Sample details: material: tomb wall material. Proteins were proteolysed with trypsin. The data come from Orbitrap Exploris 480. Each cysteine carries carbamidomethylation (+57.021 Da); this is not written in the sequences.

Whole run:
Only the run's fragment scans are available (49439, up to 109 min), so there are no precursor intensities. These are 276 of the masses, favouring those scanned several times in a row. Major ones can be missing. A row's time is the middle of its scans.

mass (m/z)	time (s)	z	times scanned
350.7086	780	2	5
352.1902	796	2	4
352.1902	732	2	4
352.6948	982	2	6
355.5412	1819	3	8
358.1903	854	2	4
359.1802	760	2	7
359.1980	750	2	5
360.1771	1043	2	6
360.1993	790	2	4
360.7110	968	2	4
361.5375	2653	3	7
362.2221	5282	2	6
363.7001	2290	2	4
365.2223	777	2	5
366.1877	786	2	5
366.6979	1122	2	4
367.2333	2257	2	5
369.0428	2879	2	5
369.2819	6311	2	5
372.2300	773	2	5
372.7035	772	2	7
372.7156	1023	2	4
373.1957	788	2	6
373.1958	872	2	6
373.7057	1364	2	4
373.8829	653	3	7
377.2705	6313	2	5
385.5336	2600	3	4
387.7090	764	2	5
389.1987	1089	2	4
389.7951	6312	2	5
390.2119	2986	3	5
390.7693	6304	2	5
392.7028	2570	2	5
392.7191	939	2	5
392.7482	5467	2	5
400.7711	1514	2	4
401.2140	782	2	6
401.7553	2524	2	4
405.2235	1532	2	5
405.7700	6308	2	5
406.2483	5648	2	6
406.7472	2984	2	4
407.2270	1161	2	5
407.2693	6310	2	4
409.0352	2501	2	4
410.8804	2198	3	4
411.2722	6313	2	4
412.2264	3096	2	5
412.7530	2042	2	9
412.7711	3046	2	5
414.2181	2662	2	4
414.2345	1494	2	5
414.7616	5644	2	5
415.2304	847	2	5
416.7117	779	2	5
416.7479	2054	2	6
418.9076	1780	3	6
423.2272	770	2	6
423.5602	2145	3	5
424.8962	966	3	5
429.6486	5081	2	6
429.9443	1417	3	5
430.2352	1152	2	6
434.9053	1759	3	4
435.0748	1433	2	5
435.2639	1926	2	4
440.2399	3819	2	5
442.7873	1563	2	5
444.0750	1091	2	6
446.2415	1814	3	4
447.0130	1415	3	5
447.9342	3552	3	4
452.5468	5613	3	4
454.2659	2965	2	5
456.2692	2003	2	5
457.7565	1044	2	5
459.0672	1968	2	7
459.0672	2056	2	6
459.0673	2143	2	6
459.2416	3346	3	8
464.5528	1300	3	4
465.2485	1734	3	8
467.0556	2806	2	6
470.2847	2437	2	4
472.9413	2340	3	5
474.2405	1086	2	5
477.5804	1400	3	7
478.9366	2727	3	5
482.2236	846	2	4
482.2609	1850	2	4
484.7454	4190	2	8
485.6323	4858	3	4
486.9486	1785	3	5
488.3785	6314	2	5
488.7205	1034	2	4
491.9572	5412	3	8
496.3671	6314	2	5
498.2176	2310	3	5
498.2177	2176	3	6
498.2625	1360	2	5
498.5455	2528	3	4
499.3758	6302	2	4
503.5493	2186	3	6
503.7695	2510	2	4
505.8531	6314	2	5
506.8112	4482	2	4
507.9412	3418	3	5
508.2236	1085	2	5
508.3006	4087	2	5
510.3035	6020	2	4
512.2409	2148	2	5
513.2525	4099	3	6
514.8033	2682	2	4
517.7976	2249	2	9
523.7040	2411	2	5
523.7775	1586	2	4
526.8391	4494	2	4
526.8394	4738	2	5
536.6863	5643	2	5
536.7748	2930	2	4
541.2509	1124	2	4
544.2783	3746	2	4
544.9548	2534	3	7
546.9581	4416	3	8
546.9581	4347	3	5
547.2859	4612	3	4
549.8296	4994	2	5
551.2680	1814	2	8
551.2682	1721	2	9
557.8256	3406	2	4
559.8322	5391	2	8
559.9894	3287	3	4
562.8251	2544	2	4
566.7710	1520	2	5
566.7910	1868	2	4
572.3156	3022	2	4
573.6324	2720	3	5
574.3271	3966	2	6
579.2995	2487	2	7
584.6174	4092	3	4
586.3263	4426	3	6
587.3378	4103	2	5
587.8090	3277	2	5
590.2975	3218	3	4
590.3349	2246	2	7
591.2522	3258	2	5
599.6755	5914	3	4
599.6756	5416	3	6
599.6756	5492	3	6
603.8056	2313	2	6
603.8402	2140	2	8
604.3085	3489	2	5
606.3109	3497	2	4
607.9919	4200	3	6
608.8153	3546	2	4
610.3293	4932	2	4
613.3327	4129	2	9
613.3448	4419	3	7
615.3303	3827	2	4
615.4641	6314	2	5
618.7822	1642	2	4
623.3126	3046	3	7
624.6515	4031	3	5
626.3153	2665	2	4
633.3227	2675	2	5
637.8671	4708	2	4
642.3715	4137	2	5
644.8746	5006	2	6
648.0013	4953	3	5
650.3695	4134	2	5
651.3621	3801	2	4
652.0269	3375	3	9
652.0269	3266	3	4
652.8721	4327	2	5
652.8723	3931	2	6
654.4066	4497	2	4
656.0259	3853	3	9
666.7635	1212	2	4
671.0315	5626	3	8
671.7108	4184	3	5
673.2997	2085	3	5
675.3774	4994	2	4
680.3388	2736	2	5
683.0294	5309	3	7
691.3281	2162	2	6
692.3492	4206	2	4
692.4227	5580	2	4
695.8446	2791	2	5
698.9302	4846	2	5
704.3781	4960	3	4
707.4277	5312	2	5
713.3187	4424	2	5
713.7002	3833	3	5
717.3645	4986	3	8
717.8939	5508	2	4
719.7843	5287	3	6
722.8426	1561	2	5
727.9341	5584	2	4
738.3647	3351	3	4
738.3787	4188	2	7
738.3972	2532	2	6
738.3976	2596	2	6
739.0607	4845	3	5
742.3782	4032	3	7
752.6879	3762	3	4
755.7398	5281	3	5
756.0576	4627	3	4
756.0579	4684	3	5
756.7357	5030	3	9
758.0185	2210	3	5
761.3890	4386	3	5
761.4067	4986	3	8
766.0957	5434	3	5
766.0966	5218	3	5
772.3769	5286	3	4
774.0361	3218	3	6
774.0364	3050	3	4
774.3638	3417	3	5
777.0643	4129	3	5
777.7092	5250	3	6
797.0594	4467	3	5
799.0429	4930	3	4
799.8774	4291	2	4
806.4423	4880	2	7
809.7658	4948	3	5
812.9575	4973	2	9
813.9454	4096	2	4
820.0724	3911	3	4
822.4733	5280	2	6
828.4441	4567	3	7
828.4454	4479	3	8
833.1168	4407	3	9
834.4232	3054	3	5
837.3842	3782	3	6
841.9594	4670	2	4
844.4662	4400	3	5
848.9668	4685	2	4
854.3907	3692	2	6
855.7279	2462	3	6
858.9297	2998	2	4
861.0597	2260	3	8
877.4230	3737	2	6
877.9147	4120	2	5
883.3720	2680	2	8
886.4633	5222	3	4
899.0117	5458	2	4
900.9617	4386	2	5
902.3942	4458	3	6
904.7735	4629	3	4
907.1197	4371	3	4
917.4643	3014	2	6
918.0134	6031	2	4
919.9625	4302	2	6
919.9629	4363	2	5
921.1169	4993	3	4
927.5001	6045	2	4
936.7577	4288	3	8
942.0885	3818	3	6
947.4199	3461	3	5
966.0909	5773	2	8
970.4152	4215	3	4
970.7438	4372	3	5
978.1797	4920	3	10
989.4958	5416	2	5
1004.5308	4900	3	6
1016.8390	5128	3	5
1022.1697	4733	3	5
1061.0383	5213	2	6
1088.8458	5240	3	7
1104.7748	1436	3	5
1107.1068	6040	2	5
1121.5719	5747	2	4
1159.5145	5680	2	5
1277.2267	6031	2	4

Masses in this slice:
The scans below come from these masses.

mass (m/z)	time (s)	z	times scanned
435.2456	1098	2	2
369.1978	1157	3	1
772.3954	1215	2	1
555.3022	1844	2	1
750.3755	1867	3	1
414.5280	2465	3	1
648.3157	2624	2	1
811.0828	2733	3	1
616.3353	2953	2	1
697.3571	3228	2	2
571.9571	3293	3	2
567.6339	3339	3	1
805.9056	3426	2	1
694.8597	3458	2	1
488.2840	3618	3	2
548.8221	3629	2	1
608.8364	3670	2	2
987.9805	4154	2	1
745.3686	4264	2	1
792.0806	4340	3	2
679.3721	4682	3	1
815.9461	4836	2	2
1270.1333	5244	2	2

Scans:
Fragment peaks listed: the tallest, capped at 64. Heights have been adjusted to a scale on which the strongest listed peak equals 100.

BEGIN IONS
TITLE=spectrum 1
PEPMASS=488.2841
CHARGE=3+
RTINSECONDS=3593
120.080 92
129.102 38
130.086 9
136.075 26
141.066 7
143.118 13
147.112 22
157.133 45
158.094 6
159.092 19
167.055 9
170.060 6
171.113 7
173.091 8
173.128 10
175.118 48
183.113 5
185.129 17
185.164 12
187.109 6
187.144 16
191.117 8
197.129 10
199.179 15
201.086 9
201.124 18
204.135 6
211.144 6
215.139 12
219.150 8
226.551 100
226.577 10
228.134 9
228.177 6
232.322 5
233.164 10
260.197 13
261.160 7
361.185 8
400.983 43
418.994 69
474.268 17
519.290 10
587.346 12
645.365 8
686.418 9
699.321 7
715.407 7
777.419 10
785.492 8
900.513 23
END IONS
Leading candidate: ALIAGHDVVLLGER
Posterior probability: 99%
Ions assigned: {"175.118": "y1", "361.185": "y3", "474.268": "y4", "587.346": "y5", "686.418": "y6", "785.492": "y7", "900.513": "y8", "519.290": "y9++", "185.129": "b2", "777.419": "b8", "158.094": "y1-NH3", "157.133": "a2"}

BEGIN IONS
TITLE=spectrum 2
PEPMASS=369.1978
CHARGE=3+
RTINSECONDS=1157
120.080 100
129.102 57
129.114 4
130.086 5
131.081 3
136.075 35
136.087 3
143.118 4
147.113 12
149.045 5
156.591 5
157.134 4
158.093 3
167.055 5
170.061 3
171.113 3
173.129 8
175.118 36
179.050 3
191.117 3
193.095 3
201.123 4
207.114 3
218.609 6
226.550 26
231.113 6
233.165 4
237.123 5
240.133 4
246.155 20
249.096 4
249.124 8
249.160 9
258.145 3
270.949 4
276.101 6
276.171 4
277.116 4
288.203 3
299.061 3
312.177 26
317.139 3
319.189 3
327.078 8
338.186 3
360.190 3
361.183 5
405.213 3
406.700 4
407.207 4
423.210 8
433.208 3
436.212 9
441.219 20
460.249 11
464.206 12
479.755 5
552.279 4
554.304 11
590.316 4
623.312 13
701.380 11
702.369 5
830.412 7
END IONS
Leading candidate: FKEFIEHR
Posterior probability: 99%
Ions assigned: {"175.118": "y1", "312.177": "y2", "156.591": "y2++", "441.219": "y3", "554.304": "y4", "701.380": "y5", "830.412": "y6", "479.755": "y7++", "276.171": "b2", "405.213": "b3", "552.279": "b4", "158.093": "y1-NH3", "423.210": "y3-H2O", "406.700": "y6-H2O++", "240.133": "int. KE-H2O", "249.124": "int. EF-CO", "258.145": "int. KE", "277.116": "int. EF", "120.080": "immonium F", "129.114": "immonium R"}

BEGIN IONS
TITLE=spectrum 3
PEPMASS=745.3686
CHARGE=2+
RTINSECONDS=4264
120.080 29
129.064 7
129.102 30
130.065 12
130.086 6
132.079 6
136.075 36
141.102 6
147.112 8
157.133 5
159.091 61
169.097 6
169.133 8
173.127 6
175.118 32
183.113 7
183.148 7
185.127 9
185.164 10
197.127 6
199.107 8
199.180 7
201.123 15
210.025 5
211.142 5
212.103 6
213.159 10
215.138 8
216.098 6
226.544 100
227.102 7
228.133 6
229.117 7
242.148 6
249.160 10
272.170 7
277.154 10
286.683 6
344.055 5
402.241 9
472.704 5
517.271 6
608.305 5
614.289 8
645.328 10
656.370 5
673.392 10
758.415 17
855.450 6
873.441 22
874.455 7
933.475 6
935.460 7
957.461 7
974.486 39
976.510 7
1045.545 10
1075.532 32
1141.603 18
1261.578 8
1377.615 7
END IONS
Leading candidate: LDWTTDLQDQVR
Posterior probability: 99%
Ions assigned: {"175.118": "y1", "402.241": "y3", "517.271": "y4", "645.328": "y5", "758.415": "y6", "873.441": "y7", "974.486": "y8", "1075.532": "y9", "229.117": "b2", "957.461": "y8-NH3", "201.123": "a2", "159.091": "immonium W"}

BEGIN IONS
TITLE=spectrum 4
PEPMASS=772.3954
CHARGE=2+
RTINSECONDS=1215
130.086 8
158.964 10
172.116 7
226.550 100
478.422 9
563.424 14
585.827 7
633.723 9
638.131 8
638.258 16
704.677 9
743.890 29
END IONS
Leading candidate: YDEVMATYILLGR
Posterior probability: 15%
Competing matches: YDEVMATYLLLGR [15%]; something else [70%]
Ions assigned for the leading candidate: {"638.258": "b5"}

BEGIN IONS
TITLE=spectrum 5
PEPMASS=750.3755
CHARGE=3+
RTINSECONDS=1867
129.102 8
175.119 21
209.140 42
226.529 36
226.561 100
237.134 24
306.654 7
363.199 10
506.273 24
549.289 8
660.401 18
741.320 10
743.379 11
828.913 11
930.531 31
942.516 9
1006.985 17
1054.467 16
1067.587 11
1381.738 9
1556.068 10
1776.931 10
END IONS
Leading candidate: HVETQCLADQHGNVVVVSTR
Posterior probability: 90%
Ions assigned: {"175.119": "y1", "363.199": "y3", "660.401": "y6", "930.531": "y9", "1067.587": "y10", "1381.738": "y13", "1006.985": "y18++", "237.134": "b2", "1054.467": "b9", "209.140": "a2"}

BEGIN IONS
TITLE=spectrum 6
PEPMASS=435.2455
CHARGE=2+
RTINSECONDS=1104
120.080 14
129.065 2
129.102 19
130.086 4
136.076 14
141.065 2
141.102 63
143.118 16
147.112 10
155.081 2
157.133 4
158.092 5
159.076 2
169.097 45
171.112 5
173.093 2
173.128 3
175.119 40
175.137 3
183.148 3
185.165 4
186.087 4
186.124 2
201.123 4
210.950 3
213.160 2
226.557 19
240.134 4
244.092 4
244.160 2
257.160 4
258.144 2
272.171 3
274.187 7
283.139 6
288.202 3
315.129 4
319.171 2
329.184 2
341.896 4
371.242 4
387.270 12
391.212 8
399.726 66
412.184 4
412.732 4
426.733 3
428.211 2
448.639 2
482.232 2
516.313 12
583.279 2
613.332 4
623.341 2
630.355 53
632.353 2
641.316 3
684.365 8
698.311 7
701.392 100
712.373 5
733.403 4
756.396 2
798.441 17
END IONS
Leading candidate: APANE[Methyl]VVR
Posterior probability: 45%
Competing matches: something else [55%]
Ions assigned: {"175.119": "y1", "274.187": "y2", "516.313": "y4", "630.355": "y5", "701.392": "y6", "798.441": "y7", "399.726": "y7++", "169.097": "b2", "240.134": "b3", "158.092": "y1-NH3", "257.160": "y2-NH3", "613.332": "y5-NH3", "684.365": "y6-NH3", "391.212": "y7-NH3++", "141.102": "a2", "426.733": "precursor-NH3++", "186.087": "int. AN", "283.139": "int. PAN", "428.211": "int. ANE[Methyl]V"}

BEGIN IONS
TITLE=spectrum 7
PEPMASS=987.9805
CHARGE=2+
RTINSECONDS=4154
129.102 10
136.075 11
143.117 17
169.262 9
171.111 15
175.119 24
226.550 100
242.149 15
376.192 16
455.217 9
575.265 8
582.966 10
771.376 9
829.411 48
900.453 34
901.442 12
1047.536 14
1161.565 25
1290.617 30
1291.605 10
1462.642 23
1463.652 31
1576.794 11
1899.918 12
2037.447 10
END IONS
Leading candidate: GLATGLGDEGGFAPNLESNR
Posterior probability: 99%
Ions assigned: {"175.119": "y1", "376.192": "y3", "829.411": "y7", "900.453": "y8", "1047.536": "y9", "1161.565": "y11", "1290.617": "y12", "1462.642": "y14", "171.111": "b2", "242.149": "b3", "1899.918": "y19-H2O", "143.117": "a2", "1463.652": "y14 M+1"}

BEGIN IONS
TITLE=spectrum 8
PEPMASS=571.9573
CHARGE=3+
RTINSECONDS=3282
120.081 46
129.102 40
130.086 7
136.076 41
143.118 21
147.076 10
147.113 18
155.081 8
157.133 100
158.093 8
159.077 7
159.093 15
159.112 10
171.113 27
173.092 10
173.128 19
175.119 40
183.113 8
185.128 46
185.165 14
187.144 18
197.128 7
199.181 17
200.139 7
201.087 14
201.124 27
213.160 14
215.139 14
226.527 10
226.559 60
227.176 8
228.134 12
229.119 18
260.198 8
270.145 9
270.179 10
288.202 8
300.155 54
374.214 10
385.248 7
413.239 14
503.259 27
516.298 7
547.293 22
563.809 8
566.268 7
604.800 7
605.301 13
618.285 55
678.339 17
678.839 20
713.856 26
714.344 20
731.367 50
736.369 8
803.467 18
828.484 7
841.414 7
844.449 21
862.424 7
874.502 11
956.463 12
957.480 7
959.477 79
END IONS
Leading candidate: SSLAFDTIYAEGQRR
Posterior probability: 45%
Competing matches: SSLAFDTLYAEGQRR [45%]
Ions assigned for the leading candidate: {"175.119": "y1", "516.298": "y4", "547.293": "y9++", "604.800": "y10++", "678.339": "y11++", "713.856": "y12++", "158.093": "y1-NH3", "862.424": "y7-NH3", "270.145": "b3-H2O", "147.076": "a2", "120.081": "immonium F", "136.076": "immonium Y", "678.839": "y11++ M+1"}

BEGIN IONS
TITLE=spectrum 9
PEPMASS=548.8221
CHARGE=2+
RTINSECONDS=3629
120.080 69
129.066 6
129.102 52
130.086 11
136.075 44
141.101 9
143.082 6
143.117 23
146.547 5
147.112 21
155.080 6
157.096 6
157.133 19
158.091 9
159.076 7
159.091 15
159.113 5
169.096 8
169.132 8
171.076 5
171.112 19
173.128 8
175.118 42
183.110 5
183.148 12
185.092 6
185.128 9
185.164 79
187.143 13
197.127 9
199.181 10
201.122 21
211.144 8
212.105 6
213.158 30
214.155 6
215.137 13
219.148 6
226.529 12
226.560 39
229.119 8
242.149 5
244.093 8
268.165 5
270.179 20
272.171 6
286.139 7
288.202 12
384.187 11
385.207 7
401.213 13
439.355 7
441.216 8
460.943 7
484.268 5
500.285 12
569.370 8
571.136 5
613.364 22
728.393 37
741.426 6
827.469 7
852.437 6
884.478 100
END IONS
Leading candidate: VIGVDLVPER
Posterior probability: 99%
Ions assigned: {"175.118": "y1", "401.213": "y3", "500.285": "y4", "613.364": "y5", "728.393": "y6", "827.469": "y7", "884.478": "y8", "213.158": "b2", "270.179": "b3", "484.268": "b5", "158.091": "y1-NH3", "384.187": "y3-NH3", "185.164": "a2", "385.207": "int. IGVD"}

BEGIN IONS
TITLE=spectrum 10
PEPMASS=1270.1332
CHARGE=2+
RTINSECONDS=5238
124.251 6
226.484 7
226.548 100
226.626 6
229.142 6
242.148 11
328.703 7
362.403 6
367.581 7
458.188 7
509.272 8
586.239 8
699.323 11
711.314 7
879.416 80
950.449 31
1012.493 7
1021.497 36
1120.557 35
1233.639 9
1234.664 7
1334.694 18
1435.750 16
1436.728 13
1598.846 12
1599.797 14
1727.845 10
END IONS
Leading candidate: GALEEAGALEYTTIVAAPASDSAGFK
Posterior probability: 90%
Ions assigned: {"509.272": "y5", "879.416": "y9", "950.449": "y10", "1021.497": "y11", "1120.557": "y12", "1233.639": "y13", "1334.694": "y14", "1435.750": "y15", "1727.845": "y17", "242.148": "b3", "699.323": "b8", "458.188": "int. PASDS"}

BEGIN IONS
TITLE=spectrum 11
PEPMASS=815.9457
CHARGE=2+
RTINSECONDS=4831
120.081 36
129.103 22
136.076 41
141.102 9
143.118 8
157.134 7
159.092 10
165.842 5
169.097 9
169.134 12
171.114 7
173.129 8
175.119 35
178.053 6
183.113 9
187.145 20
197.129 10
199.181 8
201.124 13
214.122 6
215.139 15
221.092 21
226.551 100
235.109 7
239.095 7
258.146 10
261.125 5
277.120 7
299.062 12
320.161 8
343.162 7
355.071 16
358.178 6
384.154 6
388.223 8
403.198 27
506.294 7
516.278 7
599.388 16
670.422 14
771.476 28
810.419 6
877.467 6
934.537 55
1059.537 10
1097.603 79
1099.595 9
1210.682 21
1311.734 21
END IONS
Leading candidate: YGVTIYYTAPTLIR
Posterior probability: 99%
Ions assigned: {"175.119": "y1", "599.388": "y5", "670.422": "y6", "771.476": "y7", "934.537": "y8", "1097.603": "y9", "1210.682": "y10", "1311.734": "y11", "221.092": "b2", "320.161": "b3", "403.198": "b4-H2O", "516.278": "b5-H2O", "141.102": "int. AP-CO", "169.097": "int. AP", "173.129": "int. VT-CO", "183.113": "int. VT-H2O", "187.145": "int. TI-CO", "197.129": "int. TI-H2O", "201.124": "int. VT", "215.139": "int. TI", "258.146": "int. GVT", "136.076": "immonium Y"}

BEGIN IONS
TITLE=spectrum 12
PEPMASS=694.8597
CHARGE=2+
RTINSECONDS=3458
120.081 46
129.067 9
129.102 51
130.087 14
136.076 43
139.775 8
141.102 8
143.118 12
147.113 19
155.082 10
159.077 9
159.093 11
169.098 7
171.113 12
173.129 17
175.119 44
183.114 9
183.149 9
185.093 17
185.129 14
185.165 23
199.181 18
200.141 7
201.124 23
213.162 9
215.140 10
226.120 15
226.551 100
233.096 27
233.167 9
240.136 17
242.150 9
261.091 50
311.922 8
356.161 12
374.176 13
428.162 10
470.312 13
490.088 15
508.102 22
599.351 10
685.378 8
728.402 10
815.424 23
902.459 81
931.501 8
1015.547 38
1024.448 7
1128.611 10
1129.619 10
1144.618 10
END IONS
Leading candidate: EMLLSSEEPVVR
Posterior probability: 99%
Ions assigned: {"175.119": "y1", "470.312": "y4", "599.351": "y5", "728.402": "y6", "815.424": "y7", "902.459": "y8", "1015.547": "y9", "1128.611": "y10", "261.091": "b2", "374.176": "b3", "356.161": "b3-H2O", "233.096": "a2", "1129.619": "y10 M+1"}

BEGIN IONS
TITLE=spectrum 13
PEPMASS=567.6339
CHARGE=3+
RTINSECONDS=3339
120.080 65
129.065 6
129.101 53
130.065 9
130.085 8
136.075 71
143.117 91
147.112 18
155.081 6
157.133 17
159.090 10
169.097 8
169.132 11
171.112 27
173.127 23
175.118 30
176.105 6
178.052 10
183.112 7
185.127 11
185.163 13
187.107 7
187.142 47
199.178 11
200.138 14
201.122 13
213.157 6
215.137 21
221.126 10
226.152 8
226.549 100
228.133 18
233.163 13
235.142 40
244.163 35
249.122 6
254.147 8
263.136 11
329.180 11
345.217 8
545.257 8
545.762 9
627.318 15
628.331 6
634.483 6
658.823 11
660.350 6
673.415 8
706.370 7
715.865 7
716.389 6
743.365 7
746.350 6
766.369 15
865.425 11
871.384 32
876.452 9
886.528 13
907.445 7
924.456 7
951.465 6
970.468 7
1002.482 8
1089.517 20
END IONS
Leading candidate: GITINISHVEYETPK
Posterior probability: 99%
Ions assigned: {"147.112": "y1", "244.163": "y2", "865.425": "y7", "1002.482": "y8", "1089.517": "y9", "545.257": "y9++", "658.823": "y11++", "171.112": "b2", "129.101": "y1-H2O", "130.085": "y1-NH3", "226.152": "y2-H2O", "254.147": "b3-H2O", "143.117": "a2", "329.180": "int. TIN", "136.075": "immonium Y", "545.762": "y9++ M+1"}

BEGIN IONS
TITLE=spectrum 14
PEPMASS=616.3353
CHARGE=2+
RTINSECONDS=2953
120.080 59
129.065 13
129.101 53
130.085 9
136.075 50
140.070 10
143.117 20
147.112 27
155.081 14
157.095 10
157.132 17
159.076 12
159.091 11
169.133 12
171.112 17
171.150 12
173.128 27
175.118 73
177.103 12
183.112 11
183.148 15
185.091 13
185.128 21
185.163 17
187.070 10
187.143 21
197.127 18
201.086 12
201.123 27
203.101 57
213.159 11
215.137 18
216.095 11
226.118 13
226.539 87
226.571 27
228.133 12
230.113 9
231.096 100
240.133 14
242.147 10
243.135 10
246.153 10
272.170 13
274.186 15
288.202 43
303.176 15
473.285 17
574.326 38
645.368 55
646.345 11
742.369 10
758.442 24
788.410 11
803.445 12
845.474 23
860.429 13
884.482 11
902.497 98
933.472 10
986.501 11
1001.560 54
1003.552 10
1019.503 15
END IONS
Leading candidate: TEVGSLATGLAGR
Posterior probability: 99%
Ions assigned: {"175.118": "y1", "303.176": "y3", "473.285": "y5", "574.326": "y6", "645.368": "y7", "758.442": "y8", "845.474": "y9", "902.497": "y10", "1001.560": "y11", "231.096": "b2", "884.482": "y10-H2O", "203.101": "a2", "230.113": "int. ATG", "242.147": "int. GLA"}

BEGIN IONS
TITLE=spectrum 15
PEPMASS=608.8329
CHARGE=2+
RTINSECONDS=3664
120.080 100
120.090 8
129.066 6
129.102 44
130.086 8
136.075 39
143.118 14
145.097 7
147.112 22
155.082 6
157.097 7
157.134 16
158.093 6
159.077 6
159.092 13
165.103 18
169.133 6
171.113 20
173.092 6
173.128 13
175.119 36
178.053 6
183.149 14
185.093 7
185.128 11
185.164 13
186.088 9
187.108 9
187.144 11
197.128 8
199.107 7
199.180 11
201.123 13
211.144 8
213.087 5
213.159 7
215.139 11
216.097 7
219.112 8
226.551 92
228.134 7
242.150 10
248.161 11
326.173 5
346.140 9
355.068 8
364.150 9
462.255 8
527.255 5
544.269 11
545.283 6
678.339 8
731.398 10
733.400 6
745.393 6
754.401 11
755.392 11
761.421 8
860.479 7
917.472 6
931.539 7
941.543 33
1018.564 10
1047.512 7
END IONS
Leading candidate: TPSAVWIVDTK
Posterior probability: 90%
Ions assigned: {"147.112": "y1", "248.161": "y2", "462.255": "y4", "761.421": "y6", "860.479": "y7", "931.539": "y8", "1018.564": "y9", "199.107": "b2", "129.102": "y1-H2O", "130.086": "y1-NH3", "171.113": "a2", "159.092": "immonium W"}

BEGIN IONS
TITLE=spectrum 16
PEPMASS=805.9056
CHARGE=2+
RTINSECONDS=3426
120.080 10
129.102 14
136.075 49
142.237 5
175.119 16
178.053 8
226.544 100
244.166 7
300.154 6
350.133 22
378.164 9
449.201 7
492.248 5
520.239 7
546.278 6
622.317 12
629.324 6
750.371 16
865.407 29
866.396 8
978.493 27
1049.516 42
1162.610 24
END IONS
Leading candidate: [Acetyl]-SGYVLAIDQGTTSTR
Posterior probability: 99%
Ions assigned: {"175.119": "y1", "622.317": "y6", "750.371": "y7", "865.407": "y8", "978.493": "y9", "1049.516": "y10", "1162.610": "y11", "350.133": "b3", "449.201": "b4", "300.154": "int. AID", "136.075": "immonium Y"}

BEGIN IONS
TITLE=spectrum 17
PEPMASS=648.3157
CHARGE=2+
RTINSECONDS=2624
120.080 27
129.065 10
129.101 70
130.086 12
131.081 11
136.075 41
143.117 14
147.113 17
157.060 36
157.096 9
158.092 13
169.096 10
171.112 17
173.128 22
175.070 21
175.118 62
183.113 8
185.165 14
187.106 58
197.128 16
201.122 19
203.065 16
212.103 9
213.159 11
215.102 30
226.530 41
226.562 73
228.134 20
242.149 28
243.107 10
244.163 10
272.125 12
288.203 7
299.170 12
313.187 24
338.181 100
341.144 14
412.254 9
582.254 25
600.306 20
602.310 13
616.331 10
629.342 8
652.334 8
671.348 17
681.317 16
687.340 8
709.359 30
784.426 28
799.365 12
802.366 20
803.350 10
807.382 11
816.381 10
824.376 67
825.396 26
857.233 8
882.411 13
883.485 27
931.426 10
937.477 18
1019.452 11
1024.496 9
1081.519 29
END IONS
Leading candidate: DVGSLN[Deamidated]GTYVNR
Posterior probability: 99%
Ions assigned: {"175.118": "y1", "652.334": "y5", "709.359": "y6", "824.376": "y7", "937.477": "y8", "1024.496": "y9", "1081.519": "y10", "215.102": "b2", "272.125": "b3", "158.092": "y1-NH3", "341.144": "b4-H2O", "187.106": "a2", "136.075": "immonium Y"}

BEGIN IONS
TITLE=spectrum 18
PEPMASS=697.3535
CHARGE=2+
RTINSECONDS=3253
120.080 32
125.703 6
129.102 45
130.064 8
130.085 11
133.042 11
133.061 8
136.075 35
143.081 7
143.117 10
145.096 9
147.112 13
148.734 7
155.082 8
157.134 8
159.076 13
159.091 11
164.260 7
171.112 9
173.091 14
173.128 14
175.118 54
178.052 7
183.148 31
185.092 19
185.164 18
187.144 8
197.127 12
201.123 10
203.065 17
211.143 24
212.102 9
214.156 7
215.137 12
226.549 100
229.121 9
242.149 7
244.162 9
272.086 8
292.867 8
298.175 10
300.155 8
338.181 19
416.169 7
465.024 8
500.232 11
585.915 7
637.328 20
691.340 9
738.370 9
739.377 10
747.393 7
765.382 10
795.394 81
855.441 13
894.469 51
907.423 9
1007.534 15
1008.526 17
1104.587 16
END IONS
Leading candidate: SDSPLVGTGIEYR
Posterior probability: 99%
Ions assigned: {"175.118": "y1", "338.181": "y2", "637.328": "y5", "738.370": "y6", "795.394": "y7", "894.469": "y8", "1007.534": "y9", "1104.587": "y10", "203.065": "b2", "500.232": "b5", "272.086": "b3-H2O", "298.175": "int. SPL", "300.155": "int. GIE", "136.075": "immonium Y"}

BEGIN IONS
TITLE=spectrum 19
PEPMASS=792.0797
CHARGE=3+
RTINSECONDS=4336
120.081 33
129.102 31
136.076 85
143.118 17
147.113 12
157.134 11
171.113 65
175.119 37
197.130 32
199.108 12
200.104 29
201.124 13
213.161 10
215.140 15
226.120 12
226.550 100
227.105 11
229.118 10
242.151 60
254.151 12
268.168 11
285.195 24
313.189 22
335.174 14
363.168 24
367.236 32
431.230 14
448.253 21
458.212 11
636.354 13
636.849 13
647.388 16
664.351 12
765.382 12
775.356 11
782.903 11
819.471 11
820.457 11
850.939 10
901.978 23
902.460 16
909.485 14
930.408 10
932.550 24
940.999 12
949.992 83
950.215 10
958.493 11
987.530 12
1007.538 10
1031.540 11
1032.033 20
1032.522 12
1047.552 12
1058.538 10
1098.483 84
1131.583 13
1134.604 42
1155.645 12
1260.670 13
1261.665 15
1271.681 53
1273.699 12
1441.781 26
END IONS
Leading candidate: IGAAYPTCVGIHSDITAPYLVR
Posterior probability: 99%
Ions assigned: {"175.119": "y1", "647.388": "y5", "819.471": "y7", "932.550": "y8", "1134.604": "y10", "1271.681": "y11", "1441.781": "y13", "850.939": "y15++", "949.992": "y17++", "1031.540": "y18++", "171.113": "b2", "242.151": "b3", "313.189": "b4", "940.999": "y17-H2O++", "1058.538": "y19-NH3++", "143.118": "a2", "285.195": "a4", "197.130": "int. IT-H2O", "199.108": "int. PT", "200.104": "int. GAA", "201.124": "int. DI-CO", "213.161": "int. LV", "215.140": "int. IT", "229.118": "int. DI", "363.168": "int. GAAY", "136.076": "immonium Y", "1032.033": "y18++ M+1"}

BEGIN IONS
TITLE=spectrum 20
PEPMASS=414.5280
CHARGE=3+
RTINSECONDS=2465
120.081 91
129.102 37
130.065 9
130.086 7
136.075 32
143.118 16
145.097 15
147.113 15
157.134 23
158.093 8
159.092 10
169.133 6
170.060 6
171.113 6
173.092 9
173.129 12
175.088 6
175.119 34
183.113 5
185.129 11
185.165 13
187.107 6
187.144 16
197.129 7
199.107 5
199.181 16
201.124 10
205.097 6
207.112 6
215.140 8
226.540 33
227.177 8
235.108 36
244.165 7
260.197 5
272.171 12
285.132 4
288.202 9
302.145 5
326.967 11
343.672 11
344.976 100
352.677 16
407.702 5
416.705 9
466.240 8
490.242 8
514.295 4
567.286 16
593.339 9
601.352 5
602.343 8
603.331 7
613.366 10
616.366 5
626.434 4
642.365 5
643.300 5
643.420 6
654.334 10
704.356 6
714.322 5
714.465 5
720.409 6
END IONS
Leading candidate: DFFGAHTYQR
Posterior probability: 99%
Ions assigned: {"175.119": "y1", "466.240": "y3", "567.286": "y4", "704.356": "y5", "352.677": "y5++", "416.705": "y7++", "490.242": "y8++", "158.093": "y1-NH3", "343.672": "y5-H2O++", "407.702": "y7-H2O++", "235.108": "a2", "120.081": "immonium F", "136.075": "immonium Y"}

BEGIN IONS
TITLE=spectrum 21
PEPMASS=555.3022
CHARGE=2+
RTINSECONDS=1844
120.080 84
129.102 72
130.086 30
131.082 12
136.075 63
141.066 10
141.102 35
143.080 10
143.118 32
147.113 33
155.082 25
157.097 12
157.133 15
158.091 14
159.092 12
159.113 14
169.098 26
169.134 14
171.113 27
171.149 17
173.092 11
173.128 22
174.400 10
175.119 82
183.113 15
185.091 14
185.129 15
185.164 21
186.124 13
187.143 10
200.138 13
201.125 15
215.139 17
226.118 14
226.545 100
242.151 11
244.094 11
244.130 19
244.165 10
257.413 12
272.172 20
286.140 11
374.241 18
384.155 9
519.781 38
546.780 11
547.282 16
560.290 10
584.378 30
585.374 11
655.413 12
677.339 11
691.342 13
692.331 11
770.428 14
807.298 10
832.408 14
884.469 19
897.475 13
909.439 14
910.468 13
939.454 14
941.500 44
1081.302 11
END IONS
Leading candidate: APGNDAPIGGLK
Posterior probability: 99%
Ions assigned: {"147.113": "y1", "374.241": "y4", "584.378": "y6", "655.413": "y7", "770.428": "y8", "884.469": "y9", "941.500": "y10", "519.781": "y11++", "169.098": "b2", "226.118": "b3", "129.102": "y1-H2O", "130.086": "y1-NH3", "832.408": "b10-H2O", "141.102": "a2", "546.780": "precursor-NH3++"}

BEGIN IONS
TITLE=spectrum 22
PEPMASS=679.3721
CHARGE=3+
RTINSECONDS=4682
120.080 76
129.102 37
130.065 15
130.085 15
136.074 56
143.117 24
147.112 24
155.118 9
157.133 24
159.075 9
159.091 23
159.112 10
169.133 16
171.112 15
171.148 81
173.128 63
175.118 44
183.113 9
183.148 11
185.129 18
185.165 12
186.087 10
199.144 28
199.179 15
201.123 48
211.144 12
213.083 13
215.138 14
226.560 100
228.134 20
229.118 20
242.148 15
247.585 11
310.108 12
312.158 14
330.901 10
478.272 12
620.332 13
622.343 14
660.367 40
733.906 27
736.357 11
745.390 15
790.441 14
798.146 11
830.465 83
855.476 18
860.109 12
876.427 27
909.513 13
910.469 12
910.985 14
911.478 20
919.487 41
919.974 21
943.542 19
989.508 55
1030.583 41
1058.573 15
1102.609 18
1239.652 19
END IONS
Leading candidate: VVEELGGLHILMNNAGITR
Posterior probability: 99%
Ions assigned: {"175.118": "y1", "745.390": "y7", "876.427": "y8", "989.508": "y9", "1102.609": "y10", "1239.652": "y11", "620.332": "y11++", "733.906": "y14++", "790.441": "y15++", "919.487": "y17++", "199.144": "b2", "910.469": "y17-H2O++", "910.985": "y17-NH3++", "171.148": "a2", "228.134": "int. LGG", "242.148": "int. AGI", "911.478": "y17-NH3++ M+1"}

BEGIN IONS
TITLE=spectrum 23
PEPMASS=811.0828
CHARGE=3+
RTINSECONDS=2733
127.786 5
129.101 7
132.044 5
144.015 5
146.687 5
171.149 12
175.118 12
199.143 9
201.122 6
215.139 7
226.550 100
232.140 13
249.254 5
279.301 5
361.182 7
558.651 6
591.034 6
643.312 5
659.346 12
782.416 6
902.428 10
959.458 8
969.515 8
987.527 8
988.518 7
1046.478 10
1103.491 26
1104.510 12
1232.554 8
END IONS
Leading candidate: VVITKDETTIVEGSGDQGQIEGR
Posterior probability: 99%
Ions assigned: {"175.118": "y1", "232.140": "y2", "361.182": "y3", "659.346": "y6", "902.428": "y8", "959.458": "y9", "1046.478": "y10", "1103.491": "y11", "1232.554": "y12", "199.143": "b2", "987.527": "b9", "969.515": "b9-H2O", "171.149": "a2", "215.139": "int. IT"}

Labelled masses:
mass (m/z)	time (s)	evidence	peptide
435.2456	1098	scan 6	APANE[Methyl]VVR (only a guess)
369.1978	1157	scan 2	FKEFIEHR
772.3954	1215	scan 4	YDEVMATYILLGR (only a guess)
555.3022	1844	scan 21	APGNDAPIGGLK
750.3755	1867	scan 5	HVETQCLADQHGNVVVVSTR
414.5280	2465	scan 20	DFFGAHTYQR
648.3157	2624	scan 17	DVGSLN[Deamidated]GTYVNR
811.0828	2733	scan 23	VVITKDETTIVEGSGDQGQIEGR
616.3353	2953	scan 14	TEVGSLATGLAGR
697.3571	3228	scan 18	SDSPLVGTGIEYR
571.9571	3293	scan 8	SSLAFDTIYAEGQRR (I or L uncertain)
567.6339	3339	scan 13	GITINISHVEYETPK
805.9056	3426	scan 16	[Acetyl]-SGYVLAIDQGTTSTR
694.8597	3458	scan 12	EMLLSSEEPVVR
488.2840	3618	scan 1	ALIAGHDVVLLGER
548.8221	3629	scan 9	VIGVDLVPER
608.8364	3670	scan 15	TPSAVWIVDTK
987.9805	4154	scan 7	GLATGLGDEGGFAPNLESNR
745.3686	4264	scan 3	LDWTTDLQDQVR
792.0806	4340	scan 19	IGAAYPTCVGIHSDITAPYLVR
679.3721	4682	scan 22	VVEELGGLHILMNNAGITR
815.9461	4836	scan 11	YGVTIYYTAPTLIR
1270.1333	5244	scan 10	GALEEAGALEYTTIVAAPASDSAGFK